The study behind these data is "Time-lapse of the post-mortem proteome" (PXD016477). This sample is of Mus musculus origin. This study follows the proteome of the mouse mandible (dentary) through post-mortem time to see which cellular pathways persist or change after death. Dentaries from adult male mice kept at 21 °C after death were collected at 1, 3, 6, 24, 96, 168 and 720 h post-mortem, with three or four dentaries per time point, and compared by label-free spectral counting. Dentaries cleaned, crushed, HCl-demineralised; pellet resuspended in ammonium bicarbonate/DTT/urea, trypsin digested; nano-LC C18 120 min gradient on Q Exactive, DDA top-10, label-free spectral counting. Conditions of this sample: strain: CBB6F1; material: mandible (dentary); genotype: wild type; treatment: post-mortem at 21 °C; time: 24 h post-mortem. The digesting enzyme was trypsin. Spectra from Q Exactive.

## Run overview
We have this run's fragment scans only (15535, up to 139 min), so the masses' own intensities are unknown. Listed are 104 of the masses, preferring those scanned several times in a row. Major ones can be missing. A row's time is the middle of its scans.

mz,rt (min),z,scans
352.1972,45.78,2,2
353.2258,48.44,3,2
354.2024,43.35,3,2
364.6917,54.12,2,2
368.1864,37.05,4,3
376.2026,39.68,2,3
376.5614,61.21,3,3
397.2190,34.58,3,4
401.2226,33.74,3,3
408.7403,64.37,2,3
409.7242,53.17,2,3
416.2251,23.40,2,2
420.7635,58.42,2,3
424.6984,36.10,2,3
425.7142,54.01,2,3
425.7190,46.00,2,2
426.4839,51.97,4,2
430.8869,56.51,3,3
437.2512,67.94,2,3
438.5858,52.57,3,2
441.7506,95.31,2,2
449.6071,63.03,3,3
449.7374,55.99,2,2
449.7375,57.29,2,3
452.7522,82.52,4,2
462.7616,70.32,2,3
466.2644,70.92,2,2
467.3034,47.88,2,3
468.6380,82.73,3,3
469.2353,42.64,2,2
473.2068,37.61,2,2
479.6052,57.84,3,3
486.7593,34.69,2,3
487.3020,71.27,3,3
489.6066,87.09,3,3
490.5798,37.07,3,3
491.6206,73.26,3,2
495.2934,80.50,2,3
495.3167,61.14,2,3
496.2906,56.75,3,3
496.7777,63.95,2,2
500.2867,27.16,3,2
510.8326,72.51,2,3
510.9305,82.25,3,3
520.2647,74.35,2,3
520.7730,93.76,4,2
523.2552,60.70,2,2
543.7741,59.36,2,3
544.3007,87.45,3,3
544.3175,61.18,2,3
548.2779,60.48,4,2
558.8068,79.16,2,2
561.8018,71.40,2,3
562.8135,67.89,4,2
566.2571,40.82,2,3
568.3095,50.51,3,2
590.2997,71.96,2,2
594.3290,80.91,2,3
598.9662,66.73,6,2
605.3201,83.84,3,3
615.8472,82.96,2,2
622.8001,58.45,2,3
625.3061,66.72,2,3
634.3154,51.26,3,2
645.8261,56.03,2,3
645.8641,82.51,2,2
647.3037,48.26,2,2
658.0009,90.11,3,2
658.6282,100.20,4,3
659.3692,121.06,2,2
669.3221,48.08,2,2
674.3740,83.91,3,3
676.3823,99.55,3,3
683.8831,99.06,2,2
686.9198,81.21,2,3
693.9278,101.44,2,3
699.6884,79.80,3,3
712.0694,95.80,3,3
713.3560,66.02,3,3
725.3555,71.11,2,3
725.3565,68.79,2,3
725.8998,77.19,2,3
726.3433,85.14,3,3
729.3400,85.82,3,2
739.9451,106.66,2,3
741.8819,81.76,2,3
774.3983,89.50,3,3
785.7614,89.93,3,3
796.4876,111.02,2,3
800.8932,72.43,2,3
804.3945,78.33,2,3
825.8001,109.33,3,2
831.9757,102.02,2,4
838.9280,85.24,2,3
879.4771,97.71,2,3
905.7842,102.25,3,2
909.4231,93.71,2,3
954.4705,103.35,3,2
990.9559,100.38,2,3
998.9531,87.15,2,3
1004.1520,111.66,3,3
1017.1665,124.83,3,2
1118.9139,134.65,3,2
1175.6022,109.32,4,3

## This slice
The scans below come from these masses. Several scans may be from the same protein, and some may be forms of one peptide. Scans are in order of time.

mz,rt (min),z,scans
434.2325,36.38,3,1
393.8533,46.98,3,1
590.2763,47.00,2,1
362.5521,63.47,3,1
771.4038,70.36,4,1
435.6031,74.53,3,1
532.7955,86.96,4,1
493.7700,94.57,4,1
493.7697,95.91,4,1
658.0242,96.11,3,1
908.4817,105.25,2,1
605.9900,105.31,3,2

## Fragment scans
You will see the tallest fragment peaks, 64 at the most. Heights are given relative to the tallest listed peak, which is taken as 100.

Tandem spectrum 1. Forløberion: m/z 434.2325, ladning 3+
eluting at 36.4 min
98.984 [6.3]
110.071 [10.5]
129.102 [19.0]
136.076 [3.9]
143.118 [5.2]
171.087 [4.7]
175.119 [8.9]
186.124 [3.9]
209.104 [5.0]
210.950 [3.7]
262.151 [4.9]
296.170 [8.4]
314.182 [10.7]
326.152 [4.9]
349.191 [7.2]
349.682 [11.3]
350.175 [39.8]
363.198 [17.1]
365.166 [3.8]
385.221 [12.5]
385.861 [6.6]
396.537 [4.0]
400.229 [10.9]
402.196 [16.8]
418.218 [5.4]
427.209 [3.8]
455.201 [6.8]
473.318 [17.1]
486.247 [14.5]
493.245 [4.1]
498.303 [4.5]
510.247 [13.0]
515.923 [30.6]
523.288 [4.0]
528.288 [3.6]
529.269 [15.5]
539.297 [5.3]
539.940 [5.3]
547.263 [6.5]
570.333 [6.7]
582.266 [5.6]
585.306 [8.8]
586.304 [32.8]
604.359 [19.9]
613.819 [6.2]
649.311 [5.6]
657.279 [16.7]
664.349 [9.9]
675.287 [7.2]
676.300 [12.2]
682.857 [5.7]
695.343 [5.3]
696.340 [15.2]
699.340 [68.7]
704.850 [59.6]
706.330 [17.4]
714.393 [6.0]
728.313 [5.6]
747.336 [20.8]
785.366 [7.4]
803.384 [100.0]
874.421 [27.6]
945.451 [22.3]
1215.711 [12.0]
Match: IGGKAAPGYHMAK, 99%
From: Glycogen phosphorylase, muscle form (Pygm, Q9WUB3) (or a close relative)
Ion assignments:
* 803.384 = y7+
* 874.421 = y8+
* 945.451 = y9+
* 129.102 = y1-H2O+
* 706.330 = y6+
* 402.196 = y7++
* 657.279 = int PGYHMA
* 486.247 = y4+
* 314.182 = int GGKA
* 110.071 = imm(H)
* 349.191 = y3+
* 455.201 = int PGYH
* 649.311 = y5+
* 143.118 = a2+
* 498.303 = b6+
* 396.537 = y12+++
* 136.076 = imm(Y)

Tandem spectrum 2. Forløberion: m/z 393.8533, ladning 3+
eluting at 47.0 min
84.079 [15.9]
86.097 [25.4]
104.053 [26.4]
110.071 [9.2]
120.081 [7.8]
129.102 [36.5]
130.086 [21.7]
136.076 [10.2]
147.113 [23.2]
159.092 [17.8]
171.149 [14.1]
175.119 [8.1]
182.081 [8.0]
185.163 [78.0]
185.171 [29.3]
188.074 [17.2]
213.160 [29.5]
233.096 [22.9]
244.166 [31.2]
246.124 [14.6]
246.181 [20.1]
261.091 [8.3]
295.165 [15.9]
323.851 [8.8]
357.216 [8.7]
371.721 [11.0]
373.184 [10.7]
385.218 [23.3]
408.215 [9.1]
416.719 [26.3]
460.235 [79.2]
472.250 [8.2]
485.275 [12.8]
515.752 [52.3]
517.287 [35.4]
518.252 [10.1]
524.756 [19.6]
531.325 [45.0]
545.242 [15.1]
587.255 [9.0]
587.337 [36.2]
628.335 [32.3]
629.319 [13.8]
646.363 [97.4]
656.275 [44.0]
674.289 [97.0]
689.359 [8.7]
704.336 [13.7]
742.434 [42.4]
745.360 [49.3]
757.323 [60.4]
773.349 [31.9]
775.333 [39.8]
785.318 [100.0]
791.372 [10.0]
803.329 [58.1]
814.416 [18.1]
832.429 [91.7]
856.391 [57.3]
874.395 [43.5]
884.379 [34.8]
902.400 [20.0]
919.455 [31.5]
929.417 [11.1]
Match: MESWDREVK, 99%
From: NADH dehydrogenase [ubiquinone] 1 beta subcomplex subunit 9 (Ndufb9, Q9CQJ8)
Ion assignments:
* 832.429 = y6+
* 460.235 = y7++
* 515.752 = y8-H2O++
* 531.325 = y4+
* 129.102 = y1-H2O+
* 628.335 = y5-H2O+
* 919.455 = y7+
* 104.053 = imm(M)
* 416.719 = y6++
* 385.218 = int REV
* 147.113 = y1+
* 233.096 = a2+
* 130.086 = y1-NH3+
* 246.181 = y2+
* 524.756 = y8++
* 814.416 = y6-H2O+
* 159.092 = imm(W)
* 545.242 = int SWDR
* 629.319 = y5-NH3+
* 587.255 = int WDRE
* 357.216 = y3-H2O+
* 261.091 = b2+

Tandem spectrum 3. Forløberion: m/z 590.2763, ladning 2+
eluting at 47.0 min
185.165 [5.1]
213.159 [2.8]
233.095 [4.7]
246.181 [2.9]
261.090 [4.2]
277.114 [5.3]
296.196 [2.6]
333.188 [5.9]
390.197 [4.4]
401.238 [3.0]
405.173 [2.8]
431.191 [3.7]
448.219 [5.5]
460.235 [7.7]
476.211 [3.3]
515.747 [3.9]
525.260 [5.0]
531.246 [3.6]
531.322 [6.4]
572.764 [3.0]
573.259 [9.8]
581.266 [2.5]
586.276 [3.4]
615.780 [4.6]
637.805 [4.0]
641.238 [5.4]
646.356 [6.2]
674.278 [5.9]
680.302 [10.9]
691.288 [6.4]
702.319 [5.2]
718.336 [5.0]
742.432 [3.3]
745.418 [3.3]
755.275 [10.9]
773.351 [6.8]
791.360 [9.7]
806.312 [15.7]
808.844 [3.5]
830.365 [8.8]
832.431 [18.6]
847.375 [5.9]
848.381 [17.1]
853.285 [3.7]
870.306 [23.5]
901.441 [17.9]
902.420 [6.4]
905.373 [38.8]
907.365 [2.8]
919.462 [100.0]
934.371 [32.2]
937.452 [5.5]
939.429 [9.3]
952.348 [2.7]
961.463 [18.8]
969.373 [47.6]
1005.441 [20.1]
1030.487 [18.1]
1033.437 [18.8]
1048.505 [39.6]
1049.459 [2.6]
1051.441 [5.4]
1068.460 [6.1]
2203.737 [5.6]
Same neutral mass as scan 2, at another charge and at about the same time. Recurring here: that scan's b2+, y2+, y4+, y6+, y7+ and y7++.
Match: MESWDREVK, 99%
From: NADH dehydrogenase [ubiquinone] 1 beta subcomplex subunit 9 (Ndufb9, Q9CQJ8)
Ion assignments:
* 919.462 = y7+
* 1048.505 = y8+
* 934.371 = b7+
* 1005.441 = a8+
* 1033.437 = b8+
* 832.431 = y6+
* 1030.487 = y8-H2O+
* 460.235 = y7++
* 531.322 = y4+
* 646.356 = y5+
* 233.095 = a2+
* 261.090 = b2+
* 515.747 = y8-H2O++
* 246.181 = y2+
* 581.266 = precursor-H2O++

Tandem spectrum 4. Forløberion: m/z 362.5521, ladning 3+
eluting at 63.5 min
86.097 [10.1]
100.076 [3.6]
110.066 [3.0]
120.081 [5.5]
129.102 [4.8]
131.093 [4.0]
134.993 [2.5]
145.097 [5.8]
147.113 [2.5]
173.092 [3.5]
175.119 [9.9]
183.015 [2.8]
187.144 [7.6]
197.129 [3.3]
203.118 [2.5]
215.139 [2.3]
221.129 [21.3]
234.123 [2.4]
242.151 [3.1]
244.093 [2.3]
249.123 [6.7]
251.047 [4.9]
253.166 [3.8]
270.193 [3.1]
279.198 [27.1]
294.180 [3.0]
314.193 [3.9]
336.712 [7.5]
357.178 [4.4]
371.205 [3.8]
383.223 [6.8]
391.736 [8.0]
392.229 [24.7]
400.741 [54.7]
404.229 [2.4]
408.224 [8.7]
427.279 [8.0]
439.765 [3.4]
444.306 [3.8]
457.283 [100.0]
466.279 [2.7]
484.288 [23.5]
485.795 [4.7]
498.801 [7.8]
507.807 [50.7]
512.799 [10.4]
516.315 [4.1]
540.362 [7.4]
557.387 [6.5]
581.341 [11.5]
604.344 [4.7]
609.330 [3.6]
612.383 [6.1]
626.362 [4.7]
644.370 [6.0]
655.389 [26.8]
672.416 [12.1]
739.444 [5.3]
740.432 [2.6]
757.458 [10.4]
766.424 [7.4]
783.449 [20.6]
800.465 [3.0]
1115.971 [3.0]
Match: ATLQDIIRR, 99%
From: Glycogen phosphorylase, muscle form (Pygm, Q9WUB3) (or a close relative)
Ion assignments:
* 457.283 = y7++
* 400.741 = y6++
* 507.807 = y8++
* 279.198 = y4++
* 655.389 = y5-NH3+
* 392.229 = y6-NH3++
* 783.449 = y6-NH3+
* 672.416 = y5+
* 86.097 = imm(L/I)
* 175.119 = y1+
* 391.736 = y6-H2O++
* 427.279 = y3-NH3+
* 498.801 = y8-H2O++
* 187.144 = int TL-CO
* 336.712 = y5++
* 540.362 = y4-NH3+
* 557.387 = y4+
* 145.097 = a2+
* 357.178 = int LQD
* 314.193 = y2-NH3+
* 444.306 = y3+
* 173.092 = b2+
* 197.129 = int TL-H2O
* 270.193 = int IR
* 242.151 = int LQ
* 244.093 = int QD
* 215.139 = int TL

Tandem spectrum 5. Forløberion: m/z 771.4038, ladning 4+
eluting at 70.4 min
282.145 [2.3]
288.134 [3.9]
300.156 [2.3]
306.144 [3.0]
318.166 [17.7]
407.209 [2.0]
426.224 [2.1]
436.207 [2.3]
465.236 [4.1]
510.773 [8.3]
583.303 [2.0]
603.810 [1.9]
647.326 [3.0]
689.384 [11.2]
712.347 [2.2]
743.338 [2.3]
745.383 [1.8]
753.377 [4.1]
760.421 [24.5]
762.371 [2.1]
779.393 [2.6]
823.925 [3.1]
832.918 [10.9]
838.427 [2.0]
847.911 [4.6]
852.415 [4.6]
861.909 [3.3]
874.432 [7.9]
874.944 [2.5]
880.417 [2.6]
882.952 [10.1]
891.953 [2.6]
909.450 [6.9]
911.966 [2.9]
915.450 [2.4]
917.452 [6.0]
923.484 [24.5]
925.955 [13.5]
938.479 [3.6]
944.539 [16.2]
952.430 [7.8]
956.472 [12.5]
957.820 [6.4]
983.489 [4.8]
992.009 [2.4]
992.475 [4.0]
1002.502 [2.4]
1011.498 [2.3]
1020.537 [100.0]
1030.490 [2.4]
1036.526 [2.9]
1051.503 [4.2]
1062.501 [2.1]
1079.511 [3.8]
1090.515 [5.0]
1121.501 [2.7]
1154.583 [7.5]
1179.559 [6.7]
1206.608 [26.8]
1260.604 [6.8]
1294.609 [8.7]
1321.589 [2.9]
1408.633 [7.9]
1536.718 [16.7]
Match: VIKGVEVTVGHEQEEGGKWPYAGTAEAIK, 90%
From: Glutamine amidotransferase-like class 1 domain-containing protein 3, mitochondrial (Gatd3, Q9D172)
Ion assignments:
* 1020.537 = y10+
* 1206.608 = y11+
* 760.421 = y8+
* 923.484 = y9+
* 689.384 = y7+
* 510.773 = y10++
* 909.450 = y17-NH3++
* 1179.559 = y22++
* 1079.511 = y20++
* 874.944 = b17++
* 603.810 = y11++

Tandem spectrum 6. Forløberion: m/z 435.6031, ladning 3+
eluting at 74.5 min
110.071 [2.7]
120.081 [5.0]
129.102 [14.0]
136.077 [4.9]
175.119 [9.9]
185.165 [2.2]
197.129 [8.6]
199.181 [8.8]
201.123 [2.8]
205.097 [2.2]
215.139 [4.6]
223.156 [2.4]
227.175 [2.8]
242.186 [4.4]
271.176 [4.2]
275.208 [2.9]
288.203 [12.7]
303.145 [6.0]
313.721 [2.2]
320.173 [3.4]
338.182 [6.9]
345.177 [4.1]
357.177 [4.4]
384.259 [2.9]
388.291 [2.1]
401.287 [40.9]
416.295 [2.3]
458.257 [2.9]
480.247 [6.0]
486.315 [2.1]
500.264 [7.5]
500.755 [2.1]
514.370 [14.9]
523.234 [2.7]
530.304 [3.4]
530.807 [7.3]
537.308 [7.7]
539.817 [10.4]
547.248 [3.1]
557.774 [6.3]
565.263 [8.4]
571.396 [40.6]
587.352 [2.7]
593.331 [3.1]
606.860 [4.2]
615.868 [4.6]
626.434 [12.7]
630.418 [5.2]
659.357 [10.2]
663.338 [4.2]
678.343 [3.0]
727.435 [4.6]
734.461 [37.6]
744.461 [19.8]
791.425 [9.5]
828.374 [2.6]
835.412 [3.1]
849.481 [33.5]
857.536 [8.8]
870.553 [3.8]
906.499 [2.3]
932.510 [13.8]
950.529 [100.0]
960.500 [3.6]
Match: IIKTDYGLLIR, 99%
From: Semaphorin-3D (Sema3d, Q8BH34)
Ion assignments:
* 950.529 = y8+
* 401.287 = y3+
* 571.396 = y5+
* 734.461 = y6+
* 849.481 = y7+
* 514.370 = y4+
* 288.203 = y2+
* 539.817 = y9++
* 175.119 = y1+
* 791.425 = b7+
* 199.181 = a2+
* 530.807 = y9-H2O++
* 136.077 = imm(Y)
* 242.186 = int IK
* 271.176 = y2-NH3+
* 345.177 = int KTD
* 458.257 = int IKTD
* 384.259 = y3-NH3+
* 227.175 = b2+
* 587.352 = y10-H2O++

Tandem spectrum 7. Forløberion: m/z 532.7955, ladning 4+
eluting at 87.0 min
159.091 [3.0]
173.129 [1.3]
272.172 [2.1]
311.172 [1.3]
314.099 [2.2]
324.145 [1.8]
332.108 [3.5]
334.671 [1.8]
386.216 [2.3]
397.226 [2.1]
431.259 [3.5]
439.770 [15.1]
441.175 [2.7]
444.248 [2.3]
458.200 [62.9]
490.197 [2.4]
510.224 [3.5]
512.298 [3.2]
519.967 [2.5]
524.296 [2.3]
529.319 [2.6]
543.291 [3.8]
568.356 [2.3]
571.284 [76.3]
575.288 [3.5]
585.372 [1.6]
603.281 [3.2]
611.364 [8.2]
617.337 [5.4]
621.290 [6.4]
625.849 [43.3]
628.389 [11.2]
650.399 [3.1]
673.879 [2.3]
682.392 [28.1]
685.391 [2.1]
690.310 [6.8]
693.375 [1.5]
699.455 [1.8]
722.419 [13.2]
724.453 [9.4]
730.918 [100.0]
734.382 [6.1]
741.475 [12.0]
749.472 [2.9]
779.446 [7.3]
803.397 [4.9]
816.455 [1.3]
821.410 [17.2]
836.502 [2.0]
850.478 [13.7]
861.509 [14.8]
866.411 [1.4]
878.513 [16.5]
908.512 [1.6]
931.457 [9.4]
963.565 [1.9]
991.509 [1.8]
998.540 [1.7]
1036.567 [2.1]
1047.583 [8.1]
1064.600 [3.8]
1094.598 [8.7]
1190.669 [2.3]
Match: REGDLPPLWWHIVTRPR, 99%
From: NADH dehydrogenase [ubiquinone] 1 beta subcomplex subunit 9 (Ndufb9, Q9CQJ8)
Ion assignments:
* 730.918 = y11++
* 571.284 = b5+
* 458.200 = b4+
* 625.849 = y9++
* 682.392 = y10++
* 439.770 = y7++
* 861.509 = y7-NH3+
* 741.475 = y6+
* 628.389 = y5+
* 724.453 = y6-NH3+
* 611.364 = y5-NH3+
* 1047.583 = y8-NH3+
* 779.446 = y12++
* 617.337 = y9-NH3++
* 543.291 = a5+
* 510.224 = int WWH
* 431.259 = y7-NH3++
* 512.298 = y4-NH3+
* 159.091 = imm(W)
* 441.175 = b4-NH3+
* 529.319 = y4+
* 519.967 = y12+++
* 524.296 = y8-NH3++
* 673.879 = y10-NH3++
* 272.172 = y2+
* 397.226 = int PLW
* 334.671 = b6++
* 324.145 = int WH

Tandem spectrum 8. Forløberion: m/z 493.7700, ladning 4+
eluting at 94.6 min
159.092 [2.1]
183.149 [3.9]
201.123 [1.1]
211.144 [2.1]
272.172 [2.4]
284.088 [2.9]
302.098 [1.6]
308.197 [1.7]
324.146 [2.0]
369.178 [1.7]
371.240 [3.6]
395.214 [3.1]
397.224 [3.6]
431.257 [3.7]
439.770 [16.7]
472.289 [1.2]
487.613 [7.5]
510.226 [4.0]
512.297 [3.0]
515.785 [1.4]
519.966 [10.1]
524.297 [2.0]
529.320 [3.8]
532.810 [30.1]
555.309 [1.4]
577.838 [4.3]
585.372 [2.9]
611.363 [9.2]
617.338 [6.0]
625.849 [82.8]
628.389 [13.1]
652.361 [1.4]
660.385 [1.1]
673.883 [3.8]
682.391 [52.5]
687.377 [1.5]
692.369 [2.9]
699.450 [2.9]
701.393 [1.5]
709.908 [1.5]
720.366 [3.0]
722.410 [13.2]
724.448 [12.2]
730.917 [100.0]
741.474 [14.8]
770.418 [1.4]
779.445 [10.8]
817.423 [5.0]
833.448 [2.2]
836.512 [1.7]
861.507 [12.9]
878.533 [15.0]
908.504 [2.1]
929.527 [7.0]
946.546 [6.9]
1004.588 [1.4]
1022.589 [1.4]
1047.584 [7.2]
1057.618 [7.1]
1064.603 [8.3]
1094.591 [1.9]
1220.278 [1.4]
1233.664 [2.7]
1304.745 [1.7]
Compared with scan 7, the neutral mass is about 156.10 Da lighter. The peaks in common include scan 7's y5+, y6+, y7++, y9++, y10++, y11++, y12++ and y12+++. Moved by the same mass: scan 7's b4+ to 302.098 (b3+ here).
Match: EGDLPPLWWHIVTRPR, 99%
From: NADH dehydrogenase [ubiquinone] 1 beta subcomplex subunit 9 (Ndufb9, Q9CQJ8)
Ion assignments:
* 730.917 = y11++
* 625.849 = y9++
* 682.391 = y10++
* 532.810 = y8++
* 439.770 = y7++
* 878.533 = y7+
* 741.474 = y6+
* 722.410 = y11-NH3++
* 628.389 = y5+
* 861.507 = y7-NH3+
* 724.448 = y6-NH3+
* 779.445 = y12++
* 519.966 = y12+++
* 611.363 = y5-NH3+
* 1064.603 = y8+
* 487.613 = y11+++
* 1047.584 = y8-NH3+
* 617.338 = y9-NH3++
* 510.226 = int WWH
* 183.149 = int LP-CO
* 529.320 = y4+
* 673.883 = y10-NH3++
* 431.257 = y7-NH3++
* 371.240 = y6++
* 397.224 = int PLW
* 512.297 = y4-NH3+
* 720.366 = int PLWWH
* 284.088 = b3-H2O+
* 1233.664 = y9-NH3+
* 272.172 = y2+
* 833.448 = int PLWWHI
* 159.092 = imm(W)
* 211.144 = int LP
* 324.146 = int WH
* 524.297 = y8-NH3++
* 308.197 = int LPP
* 302.098 = b3+
* 201.123 = int VT

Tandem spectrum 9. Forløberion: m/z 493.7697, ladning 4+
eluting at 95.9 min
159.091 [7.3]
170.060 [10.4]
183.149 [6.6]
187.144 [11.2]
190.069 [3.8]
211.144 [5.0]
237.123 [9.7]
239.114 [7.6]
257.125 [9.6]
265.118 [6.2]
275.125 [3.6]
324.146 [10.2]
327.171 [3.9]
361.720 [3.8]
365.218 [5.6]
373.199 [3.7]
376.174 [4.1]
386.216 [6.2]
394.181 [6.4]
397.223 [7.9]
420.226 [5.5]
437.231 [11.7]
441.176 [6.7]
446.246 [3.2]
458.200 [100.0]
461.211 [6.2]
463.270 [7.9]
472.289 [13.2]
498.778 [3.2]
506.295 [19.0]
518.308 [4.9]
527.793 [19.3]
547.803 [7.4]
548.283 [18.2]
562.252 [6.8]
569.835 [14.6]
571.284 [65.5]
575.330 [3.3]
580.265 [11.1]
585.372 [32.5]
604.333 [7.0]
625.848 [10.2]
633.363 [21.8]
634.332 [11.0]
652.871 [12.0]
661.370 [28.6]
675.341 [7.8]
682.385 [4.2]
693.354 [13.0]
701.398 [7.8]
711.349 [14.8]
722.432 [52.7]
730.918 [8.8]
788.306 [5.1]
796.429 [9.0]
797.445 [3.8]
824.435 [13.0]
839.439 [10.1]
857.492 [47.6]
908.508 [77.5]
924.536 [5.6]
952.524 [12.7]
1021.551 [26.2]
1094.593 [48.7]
Relative to scan 7, this peptide measures about 156.10 Da lighter. The peaks in common include scan 7's b4+ and b5+. Moved by the same mass, divided by the ion's charge: that scan's y5+ to 472.289 (y4+ here), y6+ to 585.372 (y5+ here), y7++ to 361.720 (y6++ here), y9++ to 547.803 (y8++ here), y11++ to 652.871 (y10++ here).
Match: REGDLPPLWWHIVTRP, 99%
From: NADH dehydrogenase [ubiquinone] 1 beta subcomplex subunit 9 (Ndufb9, Q9CQJ8)
Ion assignments:
* 458.200 = b4+
* 908.508 = y7+
* 571.284 = b5+
* 722.432 = y6+
* 1094.593 = y8+
* 585.372 = y5+
* 472.289 = y4+
* 652.871 = y10++
* 437.231 = int WHI
* 324.146 = int WH
* 397.223 = int PLW
* 701.398 = y11++
* 547.803 = y8++
* 159.091 = imm(W)
* 441.176 = b4-NH3+
* 183.149 = int LP-CO
* 211.144 = int LP
* 361.720 = y6++
* 446.246 = y7-NH3++

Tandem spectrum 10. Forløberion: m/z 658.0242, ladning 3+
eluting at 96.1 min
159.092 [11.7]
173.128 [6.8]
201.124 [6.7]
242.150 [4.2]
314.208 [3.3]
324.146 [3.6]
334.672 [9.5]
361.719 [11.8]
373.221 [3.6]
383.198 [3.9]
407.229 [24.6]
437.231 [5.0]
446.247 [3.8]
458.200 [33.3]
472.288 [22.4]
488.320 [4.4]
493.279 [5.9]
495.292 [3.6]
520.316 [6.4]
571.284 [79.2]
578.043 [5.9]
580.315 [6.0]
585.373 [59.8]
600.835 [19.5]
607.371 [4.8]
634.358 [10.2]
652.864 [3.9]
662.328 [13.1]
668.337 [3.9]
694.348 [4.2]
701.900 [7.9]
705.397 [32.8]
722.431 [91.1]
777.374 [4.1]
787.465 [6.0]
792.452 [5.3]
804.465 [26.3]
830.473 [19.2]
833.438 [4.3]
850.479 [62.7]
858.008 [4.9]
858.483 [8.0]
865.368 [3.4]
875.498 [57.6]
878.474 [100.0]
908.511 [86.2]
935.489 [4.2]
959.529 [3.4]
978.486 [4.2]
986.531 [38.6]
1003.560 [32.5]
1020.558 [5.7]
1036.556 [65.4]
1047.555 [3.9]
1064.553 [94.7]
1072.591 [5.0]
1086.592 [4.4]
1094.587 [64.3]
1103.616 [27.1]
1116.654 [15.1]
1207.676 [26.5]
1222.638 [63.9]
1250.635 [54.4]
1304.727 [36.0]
The same neutral mass as scan 9, in a different charge state and at about the same time. Shared peaks include that scan's b5+, y4+, y5+, y6+, y6++, y7+, y8+ and y10++.
Match: REGDLPPLWWHIVTRP, 99%
From: NADH dehydrogenase [ubiquinone] 1 beta subcomplex subunit 9 (Ndufb9, Q9CQJ8)
Ion assignments:
* 878.474 = b8+
* 1064.553 = b9+
* 722.431 = y6+
* 908.511 = y7+
* 571.284 = b5+
* 1036.556 = a9+
* 1094.587 = y8+
* 1222.638 = a10+
* 850.479 = a8+
* 585.373 = y5+
* 1250.635 = b10+
* 986.531 = precursor++
* 1304.727 = y10+
* 458.200 = b4+
* 1207.676 = y9+
* 472.288 = y4+
* 361.719 = y6++
* 159.092 = imm(W)
* 334.672 = b6++
* 173.128 = int VT-CO
* 201.124 = int VT
* 437.231 = int WHI
* 694.348 = b11++
* 383.198 = b7++
* 652.864 = y10++
* 668.337 = b6+
* 446.247 = y7-NH3++
* 373.221 = y3+
* 324.146 = int WH
* 314.208 = int IVT

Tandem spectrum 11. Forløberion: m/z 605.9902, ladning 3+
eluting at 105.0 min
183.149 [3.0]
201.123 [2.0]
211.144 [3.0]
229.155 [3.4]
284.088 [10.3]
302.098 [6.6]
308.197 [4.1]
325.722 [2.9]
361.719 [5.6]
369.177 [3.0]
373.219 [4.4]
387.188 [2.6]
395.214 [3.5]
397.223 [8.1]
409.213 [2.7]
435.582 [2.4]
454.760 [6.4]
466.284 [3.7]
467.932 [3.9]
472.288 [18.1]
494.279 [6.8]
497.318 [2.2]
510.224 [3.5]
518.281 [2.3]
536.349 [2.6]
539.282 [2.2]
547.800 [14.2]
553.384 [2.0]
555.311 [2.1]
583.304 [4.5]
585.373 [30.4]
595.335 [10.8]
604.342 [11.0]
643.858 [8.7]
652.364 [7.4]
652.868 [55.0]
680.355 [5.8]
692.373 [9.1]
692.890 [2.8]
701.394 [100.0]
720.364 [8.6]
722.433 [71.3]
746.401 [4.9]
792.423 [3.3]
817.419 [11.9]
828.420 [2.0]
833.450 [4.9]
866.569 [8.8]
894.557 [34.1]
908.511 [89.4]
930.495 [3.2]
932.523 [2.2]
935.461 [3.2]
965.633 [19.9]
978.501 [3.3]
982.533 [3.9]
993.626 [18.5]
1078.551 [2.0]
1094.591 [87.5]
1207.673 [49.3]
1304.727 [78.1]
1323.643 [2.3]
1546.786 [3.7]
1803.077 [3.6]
Compared with scan 9, this peptide measures about 156.10 Da lighter. Recurring here: scan 9's y5+, y6+, y6++, y7+, y8+, y8++, y10++ and y11++. Shifted by that mass: that scan's b4+ to 302.098 (b3+ here).
Match: EGDLPPLWWHIVTRP, 99%
From: NADH dehydrogenase [ubiquinone] 1 beta subcomplex subunit 9 (Ndufb9, Q9CQJ8)
Ion assignments:
* 701.394 = y11++
* 908.511 = y7+
* 1094.591 = y8+
* 1304.727 = y10+
* 722.433 = y6+
* 652.868 = y10++
* 1207.673 = y9+
* 585.373 = y5+
* 472.288 = y4+
* 547.800 = y8++
* 817.419 = int PPLWWH
* 604.342 = y9++
* 595.335 = y9-H2O++
* 284.088 = b3-H2O+
* 643.858 = y10-H2O++
* 720.364 = int PLWWH
* 397.223 = int PLW
* 494.279 = int PPLW
* 302.098 = b3+
* 454.760 = y7++
* 680.355 = int PPLWW
* 361.719 = y6++
* 833.450 = int PLWWHI
* 583.304 = int PLWW
* 373.219 = y3+
* 308.197 = int LPP
* 510.224 = int WWH
* 211.144 = int LP
* 183.149 = int LP-CO
* 539.282 = y8-NH3++
* 201.123 = int VT

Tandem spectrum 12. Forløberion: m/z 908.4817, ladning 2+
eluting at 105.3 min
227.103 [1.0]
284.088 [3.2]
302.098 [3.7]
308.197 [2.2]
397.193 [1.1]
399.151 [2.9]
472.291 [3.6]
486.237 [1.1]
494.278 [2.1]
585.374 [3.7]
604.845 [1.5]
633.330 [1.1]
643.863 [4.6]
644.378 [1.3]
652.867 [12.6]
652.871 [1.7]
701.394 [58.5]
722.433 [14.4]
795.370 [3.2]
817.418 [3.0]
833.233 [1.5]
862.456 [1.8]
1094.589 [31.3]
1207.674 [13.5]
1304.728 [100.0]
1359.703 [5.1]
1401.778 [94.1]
The same neutral mass as scan 11, at another charge and at about the same time. Shared peaks include scan 11's y4+, y5+, y6+, y8+, y9+, y10+, y10++ and y11++.
Match: EGDLPPLWWHIVTRP, 99%
From: NADH dehydrogenase [ubiquinone] 1 beta subcomplex subunit 9 (Ndufb9, Q9CQJ8)
Ion assignments:
* 1304.728 = y10+
* 1401.778 = y11+
* 701.394 = y11++
* 1094.589 = y8+
* 722.433 = y6+
* 1207.674 = y9+
* 652.867 = y10++
* 643.863 = y10-H2O++
* 302.098 = b3+
* 585.374 = y5+
* 472.291 = y4+
* 284.088 = b3-H2O+
* 817.418 = int PPLWWH
* 308.197 = int LPP
* 494.278 = int PPLW

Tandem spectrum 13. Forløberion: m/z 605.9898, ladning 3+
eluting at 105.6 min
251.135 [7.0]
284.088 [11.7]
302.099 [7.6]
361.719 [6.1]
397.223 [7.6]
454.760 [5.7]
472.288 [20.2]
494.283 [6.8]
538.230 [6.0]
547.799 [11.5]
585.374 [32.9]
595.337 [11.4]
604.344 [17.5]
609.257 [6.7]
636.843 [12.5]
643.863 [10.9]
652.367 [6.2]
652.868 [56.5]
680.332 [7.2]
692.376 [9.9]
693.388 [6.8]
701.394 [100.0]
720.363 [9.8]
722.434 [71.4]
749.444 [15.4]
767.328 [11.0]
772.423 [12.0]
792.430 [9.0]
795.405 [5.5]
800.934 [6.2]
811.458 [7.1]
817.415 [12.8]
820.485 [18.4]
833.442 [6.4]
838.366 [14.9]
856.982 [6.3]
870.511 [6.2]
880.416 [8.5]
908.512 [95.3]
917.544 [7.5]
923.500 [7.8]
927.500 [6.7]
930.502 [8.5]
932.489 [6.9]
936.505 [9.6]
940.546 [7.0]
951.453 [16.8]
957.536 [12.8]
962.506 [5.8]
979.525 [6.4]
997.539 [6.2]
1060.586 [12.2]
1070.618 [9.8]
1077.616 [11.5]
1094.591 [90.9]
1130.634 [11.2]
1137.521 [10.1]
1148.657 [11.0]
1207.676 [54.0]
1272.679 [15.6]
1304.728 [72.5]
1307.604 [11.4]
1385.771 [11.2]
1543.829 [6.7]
The same precursor as scan 11. Shared peaks include scan 11's y7++, y8+, y8++, y9+, y9++, y10+, y10++ and y11++.
Match: EGDLPPLWWHIVTRP, 99%
From: NADH dehydrogenase [ubiquinone] 1 beta subcomplex subunit 9 (Ndufb9, Q9CQJ8)
Ion assignments:
* 701.394 = y11++
* 908.512 = y7+
* 1094.591 = y8+
* 1304.728 = y10+
* 722.434 = y6+
* 652.868 = y10++
* 1207.676 = y9+
* 585.374 = y5+
* 472.288 = y4+
* 604.344 = y9++
* 817.415 = int PPLWWH
* 284.088 = b3-H2O+
* 547.799 = y8++
* 595.337 = y9-H2O++
* 643.863 = y10-H2O++
* 720.363 = int PLWWH
* 302.099 = b3+
* 397.223 = int PLW
* 833.442 = int PLWWHI
* 361.719 = y6++
* 454.760 = y7++

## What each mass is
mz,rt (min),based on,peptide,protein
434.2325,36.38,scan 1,IGGKAAPGYHMAK,Pygm (or a close relative)
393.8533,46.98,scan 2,MESWDREVK,Ndufb9
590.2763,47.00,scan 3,MESWDREVK,Ndufb9
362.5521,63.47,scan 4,ATLQDIIRR,Pygm (or a close relative)
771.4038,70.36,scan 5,VIKGVEVTVGHEQEEGGKWPYAGTAEAIK,Gatd3
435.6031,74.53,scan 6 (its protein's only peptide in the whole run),IIKTDYGLLIR,Sema3d (rests on one peptide)
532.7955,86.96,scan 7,REGDLPPLWWHIVTRPR,Ndufb9
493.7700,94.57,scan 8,EGDLPPLWWHIVTRPR,Ndufb9
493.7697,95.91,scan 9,REGDLPPLWWHIVTRP,Ndufb9
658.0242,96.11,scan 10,REGDLPPLWWHIVTRP,Ndufb9
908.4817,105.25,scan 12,EGDLPPLWWHIVTRP,Ndufb9
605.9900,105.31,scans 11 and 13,EGDLPPLWWHIVTRP,Ndufb9

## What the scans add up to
- Scans 1 and 4: 2 peptides of Glycogen phosphorylase, muscle form (Pygm, Q9WUB3). These scans cover residues 303-311 and 606-618 of its 842 residues. Each could also come from a close relative.
- Scans 2, 3, 7, 8, 9, 10, 11, 12 and 13: 5 peptides of NADH dehydrogenase [ubiquinone] 1 beta subcomplex subunit 9 (Ndufb9, Q9CQJ8). These scans cover residues 130-138 and 159-175 of its 179 residues.